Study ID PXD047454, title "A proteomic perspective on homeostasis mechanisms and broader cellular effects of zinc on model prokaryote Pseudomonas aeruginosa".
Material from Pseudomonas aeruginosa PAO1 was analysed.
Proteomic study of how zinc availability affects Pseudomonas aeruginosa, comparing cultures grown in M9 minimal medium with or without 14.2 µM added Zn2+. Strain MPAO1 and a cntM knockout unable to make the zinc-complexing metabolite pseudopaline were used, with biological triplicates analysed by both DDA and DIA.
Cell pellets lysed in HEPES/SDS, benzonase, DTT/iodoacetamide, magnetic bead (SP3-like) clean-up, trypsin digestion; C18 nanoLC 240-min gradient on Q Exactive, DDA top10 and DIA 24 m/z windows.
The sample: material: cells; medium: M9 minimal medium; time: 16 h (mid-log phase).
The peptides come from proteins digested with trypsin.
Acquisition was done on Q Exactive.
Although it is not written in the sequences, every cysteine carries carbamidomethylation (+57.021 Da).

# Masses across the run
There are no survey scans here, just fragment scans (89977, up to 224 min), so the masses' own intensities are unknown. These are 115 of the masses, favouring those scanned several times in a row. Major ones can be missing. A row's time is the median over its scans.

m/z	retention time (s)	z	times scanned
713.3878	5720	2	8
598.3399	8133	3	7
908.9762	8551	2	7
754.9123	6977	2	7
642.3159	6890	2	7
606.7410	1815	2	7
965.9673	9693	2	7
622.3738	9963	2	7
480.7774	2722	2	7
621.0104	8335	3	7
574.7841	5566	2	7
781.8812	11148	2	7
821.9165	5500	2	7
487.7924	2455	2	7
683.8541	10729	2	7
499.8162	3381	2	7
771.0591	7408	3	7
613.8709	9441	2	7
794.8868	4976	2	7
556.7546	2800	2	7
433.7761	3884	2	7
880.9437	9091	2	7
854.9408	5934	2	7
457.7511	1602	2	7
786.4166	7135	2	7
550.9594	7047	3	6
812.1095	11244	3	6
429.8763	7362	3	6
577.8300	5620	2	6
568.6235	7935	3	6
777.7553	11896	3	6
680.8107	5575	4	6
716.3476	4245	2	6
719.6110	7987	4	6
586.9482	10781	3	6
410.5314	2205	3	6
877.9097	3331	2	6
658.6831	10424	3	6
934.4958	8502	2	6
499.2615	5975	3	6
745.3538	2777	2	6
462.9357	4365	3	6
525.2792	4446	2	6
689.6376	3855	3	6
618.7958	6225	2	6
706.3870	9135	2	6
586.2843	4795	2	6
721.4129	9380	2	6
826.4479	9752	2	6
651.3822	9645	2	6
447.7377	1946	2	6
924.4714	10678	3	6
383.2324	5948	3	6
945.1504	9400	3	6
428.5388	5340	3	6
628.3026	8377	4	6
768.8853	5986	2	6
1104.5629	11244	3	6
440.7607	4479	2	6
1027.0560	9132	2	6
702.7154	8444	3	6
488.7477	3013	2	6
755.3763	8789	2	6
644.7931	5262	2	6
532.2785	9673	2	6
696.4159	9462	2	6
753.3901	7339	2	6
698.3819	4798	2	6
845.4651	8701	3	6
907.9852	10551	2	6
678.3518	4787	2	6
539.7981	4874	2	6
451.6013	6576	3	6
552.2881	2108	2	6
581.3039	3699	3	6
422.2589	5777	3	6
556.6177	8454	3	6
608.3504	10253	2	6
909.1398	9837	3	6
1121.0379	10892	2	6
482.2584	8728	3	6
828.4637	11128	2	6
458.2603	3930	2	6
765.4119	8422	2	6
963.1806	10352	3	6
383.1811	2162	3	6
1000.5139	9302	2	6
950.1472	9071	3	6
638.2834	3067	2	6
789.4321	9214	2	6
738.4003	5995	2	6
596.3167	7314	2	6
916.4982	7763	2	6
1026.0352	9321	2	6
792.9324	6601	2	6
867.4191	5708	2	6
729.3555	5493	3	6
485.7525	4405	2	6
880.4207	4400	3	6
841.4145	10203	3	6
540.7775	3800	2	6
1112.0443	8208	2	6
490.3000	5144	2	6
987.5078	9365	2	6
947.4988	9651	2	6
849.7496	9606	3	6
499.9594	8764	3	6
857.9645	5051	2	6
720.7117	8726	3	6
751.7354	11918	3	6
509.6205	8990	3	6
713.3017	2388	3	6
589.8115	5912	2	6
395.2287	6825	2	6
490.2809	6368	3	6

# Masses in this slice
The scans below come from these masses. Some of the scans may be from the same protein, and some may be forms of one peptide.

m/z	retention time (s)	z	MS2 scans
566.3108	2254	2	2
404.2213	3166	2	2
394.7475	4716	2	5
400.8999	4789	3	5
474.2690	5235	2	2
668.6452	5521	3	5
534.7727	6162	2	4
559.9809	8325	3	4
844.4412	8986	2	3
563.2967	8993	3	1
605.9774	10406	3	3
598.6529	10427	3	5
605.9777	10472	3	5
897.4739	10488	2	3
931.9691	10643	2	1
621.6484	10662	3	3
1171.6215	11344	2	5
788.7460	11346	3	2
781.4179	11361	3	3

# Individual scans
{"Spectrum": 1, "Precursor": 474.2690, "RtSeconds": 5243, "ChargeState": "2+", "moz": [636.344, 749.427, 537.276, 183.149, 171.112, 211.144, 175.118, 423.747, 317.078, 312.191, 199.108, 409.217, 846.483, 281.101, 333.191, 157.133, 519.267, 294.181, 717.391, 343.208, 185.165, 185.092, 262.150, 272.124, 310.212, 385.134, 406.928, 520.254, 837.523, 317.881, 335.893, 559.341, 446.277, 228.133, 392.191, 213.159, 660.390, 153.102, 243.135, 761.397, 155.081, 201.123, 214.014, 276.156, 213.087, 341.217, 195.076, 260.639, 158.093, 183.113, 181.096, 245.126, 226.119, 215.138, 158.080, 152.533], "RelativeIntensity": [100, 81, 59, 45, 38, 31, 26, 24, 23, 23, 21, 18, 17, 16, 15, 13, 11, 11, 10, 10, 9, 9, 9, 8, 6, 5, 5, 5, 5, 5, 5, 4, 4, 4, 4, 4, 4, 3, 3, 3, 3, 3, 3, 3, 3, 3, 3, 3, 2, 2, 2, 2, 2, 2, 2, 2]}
Proposed peptides:
1) TPLVQFSR (confidence 0.99)
From: DNA gyrase subunit A (gyrA, P48372)
Identified fragments: {"175.118": "y1", "262.150": "y2", "409.217": "y3", "537.276": "y4", "636.344": "y5", "749.427": "y6", "846.483": "y7", "423.747": "y7²⁺", "199.108": "b2", "312.191": "b3", "158.093": "y1-NH3", "245.126": "y2-NH3", "392.191": "y3-NH3", "519.267": "y4-H2O", "520.254": "y4-NH3", "181.096": "b2-H2O", "294.181": "b3-H2O", "171.112": "a2", "183.149": "internal-PL-CO", "185.165": "internal-LV-CO", "211.144": "internal-PL", "213.159": "internal-LV", "228.133": "internal-VQ", "310.212": "internal-PLV", "341.217": "internal-LVQ"}

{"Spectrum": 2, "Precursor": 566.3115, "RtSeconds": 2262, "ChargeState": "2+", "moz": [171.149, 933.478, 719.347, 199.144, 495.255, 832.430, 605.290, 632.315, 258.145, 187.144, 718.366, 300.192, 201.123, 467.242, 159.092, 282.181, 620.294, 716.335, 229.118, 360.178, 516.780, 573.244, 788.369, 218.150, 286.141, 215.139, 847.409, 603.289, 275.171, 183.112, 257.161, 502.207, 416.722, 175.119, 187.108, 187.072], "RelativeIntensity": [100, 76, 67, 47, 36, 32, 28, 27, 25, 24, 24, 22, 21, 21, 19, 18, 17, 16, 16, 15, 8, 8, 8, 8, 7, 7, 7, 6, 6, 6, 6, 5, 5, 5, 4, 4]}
Proposed peptides:
1) VVTISHGGYAK (confidence 0.99)
From: DNA gyrase subunit A (gyrA, P48372)
Identified fragments: {"218.150": "y2", "495.255": "y5", "632.315": "y6", "719.347": "y7", "360.178": "y7²⁺", "832.430": "y8", "416.722": "y8²⁺", "933.478": "y9", "467.242": "y9²⁺", "516.780": "y10²⁺", "199.144": "b2", "300.192": "b3", "201.123": "y2-NH3", "282.181": "b3-H2O", "171.149": "a2", "187.144": "internal-TI-CO", "215.139": "internal-TI"}

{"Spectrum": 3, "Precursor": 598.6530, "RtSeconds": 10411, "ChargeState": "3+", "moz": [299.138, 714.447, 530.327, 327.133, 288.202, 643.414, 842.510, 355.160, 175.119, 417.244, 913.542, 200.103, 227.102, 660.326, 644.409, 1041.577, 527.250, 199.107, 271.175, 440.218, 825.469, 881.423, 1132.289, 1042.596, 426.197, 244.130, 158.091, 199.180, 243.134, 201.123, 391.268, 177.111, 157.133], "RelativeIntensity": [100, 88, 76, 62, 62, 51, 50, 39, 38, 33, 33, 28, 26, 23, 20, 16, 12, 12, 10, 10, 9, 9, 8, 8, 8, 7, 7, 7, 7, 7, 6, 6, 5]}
Proposed peptides:
1) YYLSPEQAQAILELR (confidence 0.99)
From: DNA gyrase subunit A (gyrA, P48372)
Identified fragments: {"175.119": "y1", "288.202": "y2", "417.244": "y3", "530.327": "y4", "643.414": "y5", "714.447": "y6", "842.510": "y7", "913.542": "y8", "327.133": "b2", "440.218": "b3", "527.250": "b4", "158.091": "y1-NH3", "271.175": "y2-NH3", "825.469": "y7-NH3", "299.138": "a2", "199.107": "internal-PE-CO", "200.103": "internal-QA", "201.123": "internal-LS", "227.102": "internal-PE", "243.134": "internal-LE", "355.160": "internal-PEQ", "426.197": "internal-PEQA"}

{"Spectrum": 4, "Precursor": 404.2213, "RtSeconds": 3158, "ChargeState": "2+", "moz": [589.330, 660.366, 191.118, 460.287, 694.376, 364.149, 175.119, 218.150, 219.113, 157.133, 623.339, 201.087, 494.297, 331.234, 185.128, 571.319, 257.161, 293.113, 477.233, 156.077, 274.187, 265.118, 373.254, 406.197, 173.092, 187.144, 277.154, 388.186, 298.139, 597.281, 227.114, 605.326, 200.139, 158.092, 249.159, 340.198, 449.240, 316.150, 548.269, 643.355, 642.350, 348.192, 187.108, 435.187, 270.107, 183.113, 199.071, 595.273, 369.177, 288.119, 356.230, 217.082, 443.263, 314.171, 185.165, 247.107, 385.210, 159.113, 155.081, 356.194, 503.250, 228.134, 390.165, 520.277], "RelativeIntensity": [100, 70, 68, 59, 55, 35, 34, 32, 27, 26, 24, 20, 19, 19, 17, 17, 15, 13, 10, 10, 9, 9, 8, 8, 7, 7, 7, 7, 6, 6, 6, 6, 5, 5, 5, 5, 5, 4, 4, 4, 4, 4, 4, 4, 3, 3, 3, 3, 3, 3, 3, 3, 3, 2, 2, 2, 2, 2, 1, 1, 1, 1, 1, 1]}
Proposed peptides:
1) FAESVVR (confidence 0.99)
From: DNA gyrase subunit A (gyrA, P48372)
Identified fragments: {"175.119": "y1", "274.187": "y2", "373.254": "y3", "460.287": "y4", "589.330": "y5", "660.366": "y6", "219.113": "b2", "435.187": "b4", "158.092": "y1-NH3", "257.161": "y2-NH3", "356.230": "y3-NH3", "443.263": "y4-NH3", "571.319": "y5-H2O", "642.350": "y6-H2O", "191.118": "a2", "159.113": "internal-SV-CO", "173.092": "internal-AE-CO", "187.108": "internal-SV", "199.071": "internal-ES-H2O", "201.087": "internal-AE", "217.082": "internal-ES", "270.107": "internal-AES-H2O", "288.119": "internal-AES", "298.139": "internal-ESV-H2O", "316.150": "internal-ESV"}
Another precursor seems to contribute: IAEYLAK (2+, m/z 404.23): b2 185.128, y2 218.150, b3 314.171, y3 331.234, b4 477.233, y4 494.297, y5 623.339, y6 694.376

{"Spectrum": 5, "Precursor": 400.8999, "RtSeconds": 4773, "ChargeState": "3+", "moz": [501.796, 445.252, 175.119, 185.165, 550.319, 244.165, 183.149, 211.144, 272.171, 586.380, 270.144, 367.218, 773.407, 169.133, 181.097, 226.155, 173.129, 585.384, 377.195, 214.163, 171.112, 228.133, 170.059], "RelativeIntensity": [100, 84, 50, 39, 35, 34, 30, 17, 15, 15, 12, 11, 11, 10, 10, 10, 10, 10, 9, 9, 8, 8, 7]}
Proposed peptides:
1) TPLVQFSRPR (confidence 0.99)
From: DNA gyrase subunit A (gyrA, P48372)
Identified fragments: {"175.119": "y1", "272.171": "y2", "445.252": "y7²⁺", "501.796": "y8²⁺", "550.319": "y9²⁺", "367.218": "y9³⁺", "773.407": "b7", "181.097": "b2-H2O", "171.112": "a2", "183.149": "internal-PL-CO", "211.144": "internal-PL", "228.133": "internal-VQ"}

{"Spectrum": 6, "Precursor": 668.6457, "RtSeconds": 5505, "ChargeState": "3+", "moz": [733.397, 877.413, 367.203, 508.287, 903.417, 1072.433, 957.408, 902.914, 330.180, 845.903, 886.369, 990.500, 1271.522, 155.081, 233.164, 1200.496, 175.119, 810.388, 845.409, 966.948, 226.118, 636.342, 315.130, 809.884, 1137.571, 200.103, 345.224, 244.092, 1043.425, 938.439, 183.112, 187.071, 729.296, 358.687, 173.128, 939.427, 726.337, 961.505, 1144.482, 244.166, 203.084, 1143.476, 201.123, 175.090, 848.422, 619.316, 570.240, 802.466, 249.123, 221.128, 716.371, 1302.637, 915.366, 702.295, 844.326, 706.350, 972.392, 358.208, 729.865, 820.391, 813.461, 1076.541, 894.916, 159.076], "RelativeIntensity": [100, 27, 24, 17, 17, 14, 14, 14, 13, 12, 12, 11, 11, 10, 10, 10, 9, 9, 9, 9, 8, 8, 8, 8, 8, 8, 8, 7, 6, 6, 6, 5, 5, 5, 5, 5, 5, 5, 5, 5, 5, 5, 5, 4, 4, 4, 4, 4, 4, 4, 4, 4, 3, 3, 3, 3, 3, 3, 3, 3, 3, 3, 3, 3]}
Proposed peptides:
1) AGADACRPEDLDPQYGLR (confidence 0.99)
From: DNA gyrase subunit A (gyrA, P48372)
Identified fragments: {"175.119": "y1", "345.224": "y3", "508.287": "y4", "636.342": "y5", "733.397": "y6", "367.203": "y6²⁺", "848.422": "y7", "961.505": "y8", "1076.541": "y9", "1302.637": "y11", "729.865": "y12²⁺", "809.884": "y13²⁺", "845.409": "y14²⁺", "902.914": "y15²⁺", "938.439": "y16²⁺", "966.948": "y17²⁺", "200.103": "b3", "315.130": "b4", "702.295": "b7", "1043.425": "b10", "1271.522": "b12", "619.316": "y5-NH3", "716.371": "y6-NH3", "358.687": "y6-NH3²⁺", "570.240": "b11-NH3²⁺", "159.076": "internal-AD-CO", "187.071": "internal-AD", "226.118": "internal-PQ", "244.092": "internal-GAD", "810.388": "y13²⁺ M+1", "845.903": "y14²⁺ M+1", "903.417": "y15²⁺ M+1"}

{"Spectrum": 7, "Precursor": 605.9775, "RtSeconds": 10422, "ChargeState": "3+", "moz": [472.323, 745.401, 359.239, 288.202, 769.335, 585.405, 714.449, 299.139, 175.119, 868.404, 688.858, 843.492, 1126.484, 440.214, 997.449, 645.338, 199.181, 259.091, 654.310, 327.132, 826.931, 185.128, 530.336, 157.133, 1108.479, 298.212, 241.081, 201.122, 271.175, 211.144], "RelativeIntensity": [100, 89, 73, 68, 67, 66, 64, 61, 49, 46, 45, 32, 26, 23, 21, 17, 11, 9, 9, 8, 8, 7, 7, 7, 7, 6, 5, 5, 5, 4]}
Against scan 3, the neutral mass is about 21.97 Da heavier. Shared peaks include that scan's b2, b3, y1, y2 and y6.
Proposed peptides:
1) YYLSPEQAQAILELR + a sodium ion in place of a proton (+21.982 Da) (site open) (confidence 0.90)
From: DNA gyrase subunit A (gyrA, P48372)
Identified fragments: {"175.119": "y1", "288.202": "y2", "714.449": "y6", "645.338": "y11²⁺", "688.858": "y12²⁺", "745.401": "y13²⁺", "826.931": "y14²⁺", "327.132": "b2", "440.214": "b3", "271.175": "y2-NH3", "299.139": "a2", "157.133": "internal-AI-CO", "185.128": "internal-AI", "201.122": "internal-LS", "298.212": "internal-AIL"}

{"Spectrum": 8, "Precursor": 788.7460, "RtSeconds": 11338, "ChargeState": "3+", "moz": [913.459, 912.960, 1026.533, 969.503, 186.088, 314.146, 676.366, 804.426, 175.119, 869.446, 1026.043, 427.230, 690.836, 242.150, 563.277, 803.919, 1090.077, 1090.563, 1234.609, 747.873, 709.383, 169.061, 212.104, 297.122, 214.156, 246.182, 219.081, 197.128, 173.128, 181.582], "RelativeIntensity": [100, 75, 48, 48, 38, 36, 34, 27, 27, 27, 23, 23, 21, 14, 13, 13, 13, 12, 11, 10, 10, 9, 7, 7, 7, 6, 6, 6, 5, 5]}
Proposed peptides:
1) GQQLISMLIPESGAQILTASER, carrying a sodium ion in place of a proton (+21.982 Da) at an undetermined site (confidence 0.40)
From: DNA gyrase subunit A (gyrA, P48372), if the peptide is right
Identified fragments: {"175.119": "y1", "563.277": "y5", "676.366": "y6", "690.836": "y13²⁺", "803.919": "y15²⁺", "869.446": "y16²⁺", "912.960": "y17²⁺", "969.503": "y18²⁺", "1026.043": "y19²⁺", "1090.077": "y20²⁺", "186.088": "b2", "314.146": "b3", "427.230": "b4", "169.061": "b2-NH3", "297.122": "b3-NH3", "214.156": "internal-QL-CO", "219.081": "internal-SM", "242.150": "internal-QL", "913.459": "y17²⁺ M+1"}

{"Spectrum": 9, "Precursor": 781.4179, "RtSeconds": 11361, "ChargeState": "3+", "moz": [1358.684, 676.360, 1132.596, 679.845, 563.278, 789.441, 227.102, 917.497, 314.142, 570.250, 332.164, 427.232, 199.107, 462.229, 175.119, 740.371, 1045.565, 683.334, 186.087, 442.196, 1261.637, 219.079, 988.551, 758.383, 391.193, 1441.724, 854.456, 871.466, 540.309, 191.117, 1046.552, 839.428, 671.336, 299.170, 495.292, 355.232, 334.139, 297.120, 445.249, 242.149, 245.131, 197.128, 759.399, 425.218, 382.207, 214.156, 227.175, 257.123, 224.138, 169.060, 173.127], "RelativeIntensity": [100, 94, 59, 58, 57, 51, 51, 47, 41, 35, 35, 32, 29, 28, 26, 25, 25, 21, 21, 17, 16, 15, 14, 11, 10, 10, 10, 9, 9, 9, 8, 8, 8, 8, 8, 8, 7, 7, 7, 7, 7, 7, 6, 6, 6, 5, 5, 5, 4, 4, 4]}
Proposed peptides:
1) GQQLISMLIPESGAQILTASER (confidence 0.99)
From: DNA gyrase subunit A (gyrA, P48372)
Identified fragments: {"175.119": "y1", "391.193": "y3", "462.229": "y4", "563.278": "y5", "676.360": "y6", "789.441": "y7", "917.497": "y8", "988.551": "y9", "1045.565": "y10", "1132.596": "y11", "1261.637": "y12", "1358.684": "y13", "679.845": "y13²⁺", "186.087": "b2", "314.142": "b3", "427.232": "b4", "540.309": "b5", "758.383": "b7", "871.466": "b8", "671.336": "y13-NH3²⁺", "169.060": "b2-NH3", "297.120": "b3-NH3", "740.371": "b7-H2O", "854.456": "b8-NH3", "199.107": "internal-PE-CO", "214.156": "internal-QL-CO", "219.079": "internal-SM", "227.102": "internal-PE", "227.175": "internal-LI", "242.149": "internal-QL", "245.131": "internal-ML", "257.123": "internal-QQ", "332.164": "internal-ISM", "355.232": "internal-QLI", "445.249": "internal-LISM", "570.250": "internal-PESGAQ"}

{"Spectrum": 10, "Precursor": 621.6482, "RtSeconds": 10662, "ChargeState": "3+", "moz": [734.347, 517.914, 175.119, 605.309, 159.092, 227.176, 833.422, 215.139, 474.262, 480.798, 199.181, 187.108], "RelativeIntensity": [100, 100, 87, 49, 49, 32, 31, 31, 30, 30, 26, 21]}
Proposed peptides:
1) LIATAWESSAVEAMVER (confidence 0.90)
From: DNA gyrase subunit A (gyrA, P48372)
Identified fragments: {"175.119": "y1", "605.309": "y5", "734.347": "y6", "833.422": "y7", "227.176": "b2", "199.181": "a2", "159.092": "imm W"}

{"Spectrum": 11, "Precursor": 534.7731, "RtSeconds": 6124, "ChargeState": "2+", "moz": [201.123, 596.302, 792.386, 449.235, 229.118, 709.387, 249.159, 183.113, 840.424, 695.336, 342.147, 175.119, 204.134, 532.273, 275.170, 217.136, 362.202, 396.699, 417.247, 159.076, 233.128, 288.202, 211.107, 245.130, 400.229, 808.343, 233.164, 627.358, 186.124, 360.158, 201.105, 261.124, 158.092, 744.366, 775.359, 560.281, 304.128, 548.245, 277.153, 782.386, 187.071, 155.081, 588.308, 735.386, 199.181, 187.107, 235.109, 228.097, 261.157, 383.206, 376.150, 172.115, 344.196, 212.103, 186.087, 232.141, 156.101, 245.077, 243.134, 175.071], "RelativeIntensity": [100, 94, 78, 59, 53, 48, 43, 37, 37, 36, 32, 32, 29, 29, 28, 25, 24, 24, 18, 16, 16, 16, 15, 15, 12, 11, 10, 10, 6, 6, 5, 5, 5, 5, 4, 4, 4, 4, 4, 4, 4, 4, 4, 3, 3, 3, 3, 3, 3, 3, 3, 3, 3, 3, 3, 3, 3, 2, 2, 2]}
Proposed peptides:
1) EVMLFSSAGK (confidence 0.99)
From: DNA gyrase subunit A (gyrA, P48372)
Identified fragments: {"204.134": "y2", "275.170": "y3", "362.202": "y4", "449.235": "y5", "596.302": "y6", "709.387": "y7", "840.424": "y8", "229.118": "b2", "360.158": "b3", "186.124": "y2-H2O", "187.107": "y2-NH3", "344.196": "y4-H2O", "211.107": "b2-H2O", "342.147": "b3-H2O", "201.123": "a2", "159.076": "internal-SA", "175.071": "internal-SS", "217.136": "internal-ML-CO", "233.164": "internal-LF-CO", "235.109": "internal-FS", "245.130": "internal-ML", "261.157": "internal-LF"}

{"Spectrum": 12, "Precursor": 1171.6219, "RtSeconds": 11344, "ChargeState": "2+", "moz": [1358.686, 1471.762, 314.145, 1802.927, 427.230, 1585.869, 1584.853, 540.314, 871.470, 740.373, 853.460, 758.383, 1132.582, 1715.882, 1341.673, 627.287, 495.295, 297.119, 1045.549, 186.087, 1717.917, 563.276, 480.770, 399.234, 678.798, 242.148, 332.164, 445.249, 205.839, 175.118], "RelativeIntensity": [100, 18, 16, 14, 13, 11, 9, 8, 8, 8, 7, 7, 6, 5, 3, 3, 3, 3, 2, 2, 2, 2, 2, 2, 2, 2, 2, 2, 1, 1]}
Same neutral mass as scan 9, in a different charge state and at about the same time. Shared peaks include scan 9's b5, b7, b8, y1, y5, y10, y11 and y13.
Proposed peptides:
1) GQQLISMLIPESGAQILTASER (confidence 0.99)
From: DNA gyrase subunit A (gyrA, P48372)
Identified fragments: {"175.118": "y1", "563.276": "y5", "1045.549": "y10", "1132.582": "y11", "1358.686": "y13", "1471.762": "y14", "1584.853": "y15", "1715.882": "y16", "1802.927": "y17", "186.087": "b2", "314.145": "b3", "427.230": "b4", "540.314": "b5", "758.383": "b7", "871.470": "b8", "1341.673": "y13-NH3", "297.119": "b3-NH3", "740.373": "b7-H2O", "853.460": "b8-H2O", "399.234": "a4", "242.148": "internal-QL", "332.164": "internal-ISM", "445.249": "internal-LISM", "1585.869": "y15 M+1"}

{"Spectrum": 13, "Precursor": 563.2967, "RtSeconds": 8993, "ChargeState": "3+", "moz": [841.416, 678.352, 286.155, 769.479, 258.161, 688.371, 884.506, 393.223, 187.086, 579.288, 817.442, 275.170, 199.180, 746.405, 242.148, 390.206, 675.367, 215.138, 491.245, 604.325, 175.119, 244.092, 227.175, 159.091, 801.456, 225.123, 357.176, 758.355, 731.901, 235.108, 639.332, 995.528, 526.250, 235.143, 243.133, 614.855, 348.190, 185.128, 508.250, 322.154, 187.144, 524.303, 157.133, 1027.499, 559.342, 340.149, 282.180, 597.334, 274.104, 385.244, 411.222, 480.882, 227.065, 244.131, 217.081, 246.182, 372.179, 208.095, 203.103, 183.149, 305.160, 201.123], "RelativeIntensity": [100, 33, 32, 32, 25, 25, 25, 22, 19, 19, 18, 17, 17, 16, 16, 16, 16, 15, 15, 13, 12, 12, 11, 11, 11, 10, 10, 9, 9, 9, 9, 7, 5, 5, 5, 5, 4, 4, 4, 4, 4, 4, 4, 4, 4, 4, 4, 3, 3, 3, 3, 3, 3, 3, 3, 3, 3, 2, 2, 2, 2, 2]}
Proposed peptides:
1) LEEGDTLIAAAITDGAK (confidence 0.99)
From: DNA gyrase subunit A (gyrA, P48372)
Identified fragments: {"275.170": "y3", "491.245": "y5", "604.325": "y6", "675.367": "y7", "746.405": "y8", "817.442": "y9", "243.133": "b2", "372.179": "b3", "758.355": "b7", "201.123": "y2-NH3", "187.086": "y4-NH3²⁺", "225.123": "b2-H2O", "215.138": "a2", "244.092": "internal-DGA", "274.104": "internal-GDT"}
Another precursor seems to contribute: VWYVADAFR (2+, m/z 563.79): y1 175.119, b2 286.155, y3 393.223, y4 508.250, y5 579.288, y6 678.352, y7 841.416, y8 1027.499

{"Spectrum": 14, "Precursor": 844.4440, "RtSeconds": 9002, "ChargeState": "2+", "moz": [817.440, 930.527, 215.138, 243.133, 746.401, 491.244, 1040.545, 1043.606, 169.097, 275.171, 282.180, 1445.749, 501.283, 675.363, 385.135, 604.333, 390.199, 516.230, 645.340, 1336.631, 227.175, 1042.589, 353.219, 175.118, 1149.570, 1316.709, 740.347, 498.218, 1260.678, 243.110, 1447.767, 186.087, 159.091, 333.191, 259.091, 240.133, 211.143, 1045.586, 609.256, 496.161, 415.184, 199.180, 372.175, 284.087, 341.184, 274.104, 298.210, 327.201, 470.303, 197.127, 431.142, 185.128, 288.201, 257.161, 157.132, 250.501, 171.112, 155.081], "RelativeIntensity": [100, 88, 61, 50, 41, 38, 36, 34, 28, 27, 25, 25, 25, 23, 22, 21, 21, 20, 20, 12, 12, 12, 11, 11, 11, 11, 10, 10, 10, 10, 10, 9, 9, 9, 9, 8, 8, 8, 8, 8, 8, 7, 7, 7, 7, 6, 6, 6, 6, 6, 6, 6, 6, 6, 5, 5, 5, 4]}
The same neutral mass as scan 13, at another charge and at about the same time. The peaks in common include that scan's b2, b3, y3, y5, y6, y7, y8 and y9.
Proposed peptides:
1) LEEGDTLIAAAITDGAK (confidence 0.99)
From: DNA gyrase subunit A (gyrA, P48372)
Identified fragments: {"275.171": "y3", "390.199": "y4", "491.244": "y5", "604.333": "y6", "675.363": "y7", "746.401": "y8", "817.440": "y9", "930.527": "y10", "1043.606": "y11", "1316.709": "y14", "1445.749": "y15", "243.133": "b2", "372.175": "b3", "257.161": "y3-H2O", "740.347": "b7-H2O", "215.138": "a2", "157.132": "internal-IA-CO", "185.128": "internal-IA", "199.180": "internal-LI-CO", "227.175": "internal-LI", "259.091": "internal-EE", "274.104": "internal-GDT", "298.210": "internal-LIA", "327.201": "internal-IAAA", "431.142": "internal-EEGD"}

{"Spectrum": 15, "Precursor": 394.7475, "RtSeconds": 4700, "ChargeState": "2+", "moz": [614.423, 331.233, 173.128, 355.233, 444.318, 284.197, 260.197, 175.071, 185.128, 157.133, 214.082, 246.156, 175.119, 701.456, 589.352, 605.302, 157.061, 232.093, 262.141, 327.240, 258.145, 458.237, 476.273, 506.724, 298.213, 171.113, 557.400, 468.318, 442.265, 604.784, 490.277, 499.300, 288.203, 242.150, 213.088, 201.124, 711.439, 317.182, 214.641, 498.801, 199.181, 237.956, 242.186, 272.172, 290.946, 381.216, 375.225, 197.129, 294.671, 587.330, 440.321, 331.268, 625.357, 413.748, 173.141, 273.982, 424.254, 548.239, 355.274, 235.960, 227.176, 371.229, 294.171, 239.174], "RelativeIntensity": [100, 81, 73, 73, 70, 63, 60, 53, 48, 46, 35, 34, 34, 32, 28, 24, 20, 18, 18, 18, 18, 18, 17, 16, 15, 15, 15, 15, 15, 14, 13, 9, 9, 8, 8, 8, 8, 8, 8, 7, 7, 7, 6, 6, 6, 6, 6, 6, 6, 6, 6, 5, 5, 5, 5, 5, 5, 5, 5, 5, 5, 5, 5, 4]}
Proposed peptides:
1) SSGLIALK (confidence 0.99)
From: DNA gyrase subunit A (gyrA, P48372)
Identified fragments: {"260.197": "y2", "331.233": "y3", "444.318": "y4", "557.400": "y5", "614.423": "y6", "701.456": "y7", "175.071": "b2", "232.093": "b3", "242.186": "y2-H2O", "157.061": "b2-H2O", "214.082": "b3-H2O", "258.145": "internal-SGL", "284.197": "internal-GLI", "298.213": "internal-LIA", "355.233": "internal-GLIA", "371.229": "internal-SGLI"}

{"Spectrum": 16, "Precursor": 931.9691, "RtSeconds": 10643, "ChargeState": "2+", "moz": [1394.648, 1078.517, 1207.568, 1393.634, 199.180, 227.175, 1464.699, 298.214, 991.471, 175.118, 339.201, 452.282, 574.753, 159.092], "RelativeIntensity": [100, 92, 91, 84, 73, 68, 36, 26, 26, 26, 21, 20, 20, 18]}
Proposed peptides:
1) LIATAWESSAVEAMVER (confidence 0.99)
From: DNA gyrase subunit A (gyrA, P48372)
Identified fragments: {"175.118": "y1", "991.471": "y9", "1078.517": "y10", "1207.568": "y11", "1393.634": "y12", "1464.699": "y13", "227.175": "b2", "298.214": "b3", "452.282": "b5-H2O", "199.180": "a2", "159.092": "imm W", "1394.648": "y12 M+1"}

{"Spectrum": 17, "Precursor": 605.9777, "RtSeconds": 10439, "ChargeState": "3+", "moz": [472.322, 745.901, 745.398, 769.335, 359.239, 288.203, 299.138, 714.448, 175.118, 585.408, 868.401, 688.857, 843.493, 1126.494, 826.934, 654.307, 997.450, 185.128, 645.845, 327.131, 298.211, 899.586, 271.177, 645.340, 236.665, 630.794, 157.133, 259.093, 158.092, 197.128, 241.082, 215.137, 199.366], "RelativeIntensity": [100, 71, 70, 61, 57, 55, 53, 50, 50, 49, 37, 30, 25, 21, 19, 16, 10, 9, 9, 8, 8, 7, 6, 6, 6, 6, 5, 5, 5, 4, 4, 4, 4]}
The same precursor as scan 7 and at about the same time. Recurring here: scan 7's b2, y1, y2, y6, y11²⁺, y12²⁺, y13²⁺ and y14²⁺.
Proposed peptides:
1) YYLSPEQAQAILELR with a sodium ion in place of a proton (+21.982 Da) (unlocalised) (confidence 0.90)
From: DNA gyrase subunit A (gyrA, P48372)
Identified fragments: {"175.118": "y1", "288.203": "y2", "714.448": "y6", "645.340": "y11²⁺", "688.857": "y12²⁺", "745.398": "y13²⁺", "826.934": "y14²⁺", "327.131": "b2", "158.092": "y1-NH3", "271.177": "y2-NH3", "299.138": "a2", "157.133": "internal-AI-CO", "185.128": "internal-AI", "298.211": "internal-AIL", "645.845": "y11²⁺ M+1", "745.901": "y13²⁺ M+1"}

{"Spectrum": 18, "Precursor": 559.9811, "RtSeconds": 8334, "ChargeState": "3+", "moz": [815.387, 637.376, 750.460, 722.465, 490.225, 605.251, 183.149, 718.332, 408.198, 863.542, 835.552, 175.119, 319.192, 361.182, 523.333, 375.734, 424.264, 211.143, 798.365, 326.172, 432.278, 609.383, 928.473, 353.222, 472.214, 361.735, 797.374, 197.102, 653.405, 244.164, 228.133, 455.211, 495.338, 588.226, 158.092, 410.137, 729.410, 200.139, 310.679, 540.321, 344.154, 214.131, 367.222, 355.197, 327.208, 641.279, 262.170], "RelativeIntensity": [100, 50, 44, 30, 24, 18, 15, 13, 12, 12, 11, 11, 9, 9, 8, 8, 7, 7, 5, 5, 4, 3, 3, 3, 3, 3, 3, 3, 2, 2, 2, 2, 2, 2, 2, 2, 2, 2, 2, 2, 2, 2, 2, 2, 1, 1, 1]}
Proposed peptides:
1) GRPLVNLLPLDEGER (confidence 0.99)
From: DNA gyrase subunit A (gyrA, P48372)
Identified fragments: {"175.119": "y1", "361.182": "y3", "490.225": "y4", "605.251": "y5", "718.332": "y6", "815.387": "y7", "408.198": "y7²⁺", "928.473": "y8", "214.131": "b2", "424.264": "b4", "523.333": "b5", "262.170": "b5²⁺", "637.376": "b6", "319.192": "b6²⁺", "750.460": "b7", "375.734": "b7²⁺", "863.542": "b8", "432.278": "b8²⁺", "158.092": "y1-NH3", "344.154": "y3-NH3", "472.214": "y4-H2O", "588.226": "y5-NH3", "797.374": "y7-H2O", "798.365": "y7-NH3", "197.102": "b2-NH3", "310.679": "b6-NH3²⁺", "367.222": "b7-NH3²⁺", "495.338": "a5", "609.383": "a6", "722.465": "a7", "835.552": "a8", "183.149": "internal-PL-CO", "200.139": "internal-NL-CO", "211.143": "internal-PL", "228.133": "internal-NL", "326.172": "internal-PLD", "455.211": "internal-PLDE", "641.279": "internal-PLDEGE"}

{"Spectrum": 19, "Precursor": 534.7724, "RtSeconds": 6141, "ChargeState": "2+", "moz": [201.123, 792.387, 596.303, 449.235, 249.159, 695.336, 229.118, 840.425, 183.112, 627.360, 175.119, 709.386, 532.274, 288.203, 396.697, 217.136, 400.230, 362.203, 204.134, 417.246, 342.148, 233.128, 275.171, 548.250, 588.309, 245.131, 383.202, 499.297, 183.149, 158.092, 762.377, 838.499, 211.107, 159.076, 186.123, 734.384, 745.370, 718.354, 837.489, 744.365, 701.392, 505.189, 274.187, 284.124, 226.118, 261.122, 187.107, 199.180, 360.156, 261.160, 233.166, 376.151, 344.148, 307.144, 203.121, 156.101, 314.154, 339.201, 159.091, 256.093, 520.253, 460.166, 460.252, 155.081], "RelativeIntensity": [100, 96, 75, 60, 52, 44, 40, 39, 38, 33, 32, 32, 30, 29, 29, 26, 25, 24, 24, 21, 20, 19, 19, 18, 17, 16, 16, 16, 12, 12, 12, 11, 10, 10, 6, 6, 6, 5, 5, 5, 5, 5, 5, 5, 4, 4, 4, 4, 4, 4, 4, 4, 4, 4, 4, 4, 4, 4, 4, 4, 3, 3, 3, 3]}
Same precursor as scan 11 and at about the same time. Recurring here: that scan's b3, y2, y3, y4, y5, y6, y7 and y8.
Proposed peptides:
1) EVMLFSSAGK (confidence 0.99)
From: DNA gyrase subunit A (gyrA, P48372)
Identified fragments: {"204.134": "y2", "275.171": "y3", "362.203": "y4", "449.235": "y5", "596.303": "y6", "709.386": "y7", "840.425": "y8", "229.118": "b2", "360.156": "b3", "186.123": "y2-H2O", "187.107": "y2-NH3", "211.107": "b2-H2O", "342.148": "b3-H2O", "201.123": "a2"}
Another precursor seems to contribute: FRDEITPIQVPQR (3+, m/z 533.63): y1 175.119, y3 400.230, y4 499.297, y5 627.360, b6 762.377, y7 837.489

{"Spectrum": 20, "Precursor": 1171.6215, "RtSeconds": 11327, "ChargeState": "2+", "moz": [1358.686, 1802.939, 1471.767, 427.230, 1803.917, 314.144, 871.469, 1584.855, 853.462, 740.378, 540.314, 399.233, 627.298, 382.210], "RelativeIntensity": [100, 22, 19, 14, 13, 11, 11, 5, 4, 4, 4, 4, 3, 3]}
The same precursor as scan 12 and at about the same time. Recurring here: scan 12's b3, b4, b5, b8, y13, y14, y15 and y17.
Proposed peptides:
1) GQQLISMLIPESGAQILTASER (confidence 0.90)
From: DNA gyrase subunit A (gyrA, P48372)
Identified fragments: {"1358.686": "y13", "1471.767": "y14", "1584.855": "y15", "1802.939": "y17", "314.144": "b3", "427.230": "b4", "540.314": "b5", "871.469": "b8", "740.378": "b7-H2O", "853.462": "b8-H2O", "399.233": "a4"}

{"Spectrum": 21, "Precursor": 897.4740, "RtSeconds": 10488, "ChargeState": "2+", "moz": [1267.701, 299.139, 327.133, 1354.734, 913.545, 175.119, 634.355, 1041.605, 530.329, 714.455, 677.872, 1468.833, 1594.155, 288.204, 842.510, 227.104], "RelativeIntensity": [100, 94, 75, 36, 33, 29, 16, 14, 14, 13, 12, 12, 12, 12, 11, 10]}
The same neutral mass as scan 3, at another charge. Shared peaks include that scan's b2, y1, y2, y4, y6, y7 and y8.
Proposed peptides:
1) YYLSPEQAQAILELR (confidence 0.99)
From: DNA gyrase subunit A (gyrA, P48372)
Identified fragments: {"175.119": "y1", "288.204": "y2", "530.329": "y4", "714.455": "y6", "842.510": "y7", "913.545": "y8", "1041.605": "y9", "1267.701": "y11", "634.355": "y11²⁺", "1354.734": "y12", "677.872": "y12²⁺", "327.133": "b2", "299.139": "a2", "227.104": "internal-PE"}

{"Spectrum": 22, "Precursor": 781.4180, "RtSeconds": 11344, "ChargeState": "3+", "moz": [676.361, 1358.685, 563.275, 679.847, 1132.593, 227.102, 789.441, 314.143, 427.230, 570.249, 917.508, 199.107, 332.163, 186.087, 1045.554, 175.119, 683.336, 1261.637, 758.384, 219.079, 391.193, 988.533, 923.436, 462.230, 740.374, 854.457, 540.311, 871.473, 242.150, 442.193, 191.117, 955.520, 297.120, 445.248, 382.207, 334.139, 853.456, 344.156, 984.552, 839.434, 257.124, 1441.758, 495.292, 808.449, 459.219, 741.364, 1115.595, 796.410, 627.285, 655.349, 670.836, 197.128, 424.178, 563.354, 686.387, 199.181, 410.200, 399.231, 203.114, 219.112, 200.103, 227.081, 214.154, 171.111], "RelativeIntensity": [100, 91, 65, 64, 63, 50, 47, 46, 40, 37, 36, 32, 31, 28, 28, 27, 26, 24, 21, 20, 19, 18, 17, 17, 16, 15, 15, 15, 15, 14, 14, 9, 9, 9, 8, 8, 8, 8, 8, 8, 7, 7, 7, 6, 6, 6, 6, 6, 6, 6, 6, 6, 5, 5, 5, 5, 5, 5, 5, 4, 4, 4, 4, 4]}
Same precursor as scan 9 and at about the same time. Shared peaks include scan 9's y7, y8, y9, y10, y11, y12, y13 and y13²⁺.
Proposed peptides:
1) GQQLISMLIPESGAQILTASER (confidence 0.99)
From: DNA gyrase subunit A (gyrA, P48372)
Identified fragments: {"175.119": "y1", "391.193": "y3", "462.230": "y4", "563.275": "y5", "676.361": "y6", "789.441": "y7", "917.508": "y8", "988.533": "y9", "1045.554": "y10", "1132.593": "y11", "1261.637": "y12", "1358.685": "y13", "679.847": "y13²⁺", "186.087": "b2", "314.143": "b3", "427.230": "b4", "540.311": "b5", "758.384": "b7", "871.473": "b8", "984.552": "b9", "670.836": "y13-H2O²⁺", "297.120": "b3-NH3", "410.200": "b4-NH3", "740.374": "b7-H2O", "741.364": "b7-NH3", "853.456": "b8-H2O", "399.231": "a4", "199.107": "internal-PE-CO", "200.103": "internal-AQ", "214.154": "internal-QL-CO", "219.079": "internal-SM", "227.102": "internal-PE", "242.150": "internal-QL", "257.124": "internal-QQ", "332.163": "internal-ISM", "344.156": "internal-SGAQ", "442.193": "internal-PESGA", "445.248": "internal-LISM", "570.249": "internal-PESGAQ"}

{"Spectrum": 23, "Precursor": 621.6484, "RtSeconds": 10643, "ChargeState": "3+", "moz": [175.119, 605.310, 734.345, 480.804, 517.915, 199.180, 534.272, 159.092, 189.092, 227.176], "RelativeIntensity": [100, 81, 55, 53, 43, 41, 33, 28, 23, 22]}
Same precursor as scan 10 and at about the same time. Shared peaks include that scan's b2, y1, y5 and y6.
Proposed peptides:
1) LIATAWESSAVEAMVER (confidence 0.90)
From: DNA gyrase subunit A (gyrA, P48372)
Identified fragments: {"175.119": "y1", "534.272": "y4", "605.310": "y5", "734.345": "y6", "227.176": "b2", "199.180": "a2", "159.092": "imm W"}

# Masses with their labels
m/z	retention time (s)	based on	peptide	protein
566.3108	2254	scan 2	VVTISHGGYAK	gyrA
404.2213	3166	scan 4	FAESVVR	gyrA
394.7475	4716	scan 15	SSGLIALK	gyrA
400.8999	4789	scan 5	TPLVQFSRPR	gyrA
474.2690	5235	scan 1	TPLVQFSR	gyrA
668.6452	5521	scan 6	AGADACRPEDLDPQYGLR	gyrA
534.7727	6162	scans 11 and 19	EVMLFSSAGK	gyrA
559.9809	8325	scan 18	GRPLVNLLPLDEGER	gyrA
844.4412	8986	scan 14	LEEGDTLIAAAITDGAK	gyrA
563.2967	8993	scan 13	LEEGDTLIAAAITDGAK	gyrA
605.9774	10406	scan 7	YYLSPEQAQAILELR with a sodium ion in place of a proton (+21.982 Da) (unlocalised)	gyrA
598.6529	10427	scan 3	YYLSPEQAQAILELR	gyrA
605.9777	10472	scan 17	YYLSPEQAQAILELR + a sodium ion in place of a proton (+21.982 Da) (site open)	gyrA
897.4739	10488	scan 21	YYLSPEQAQAILELR	gyrA
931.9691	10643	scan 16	LIATAWESSAVEAMVER	gyrA
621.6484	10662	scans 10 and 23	LIATAWESSAVEAMVER	gyrA
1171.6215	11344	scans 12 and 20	GQQLISMLIPESGAQILTASER	gyrA
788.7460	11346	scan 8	GQQLISMLIPESGAQILTASER + a sodium ion in place of a proton (+21.982 Da) (site open) (only a guess)	gyrA, if the peptide is right
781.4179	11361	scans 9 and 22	GQQLISMLIPESGAQILTASER	gyrA

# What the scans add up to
- Scans 1, 2, 3, 4, 5, 6, 7, 9, 10, 11, 12, 13, 14, 15, 16, 17, 18, 19, 20, 21, 22 and 23: 12 peptides of DNA gyrase subunit A (gyrA, P48372). These scans cover residues 411-445, 449-463, 541-551, 617-631, 702-746, 750-756 and 773-794 of its 923 residues. Scan 8 may belong here too.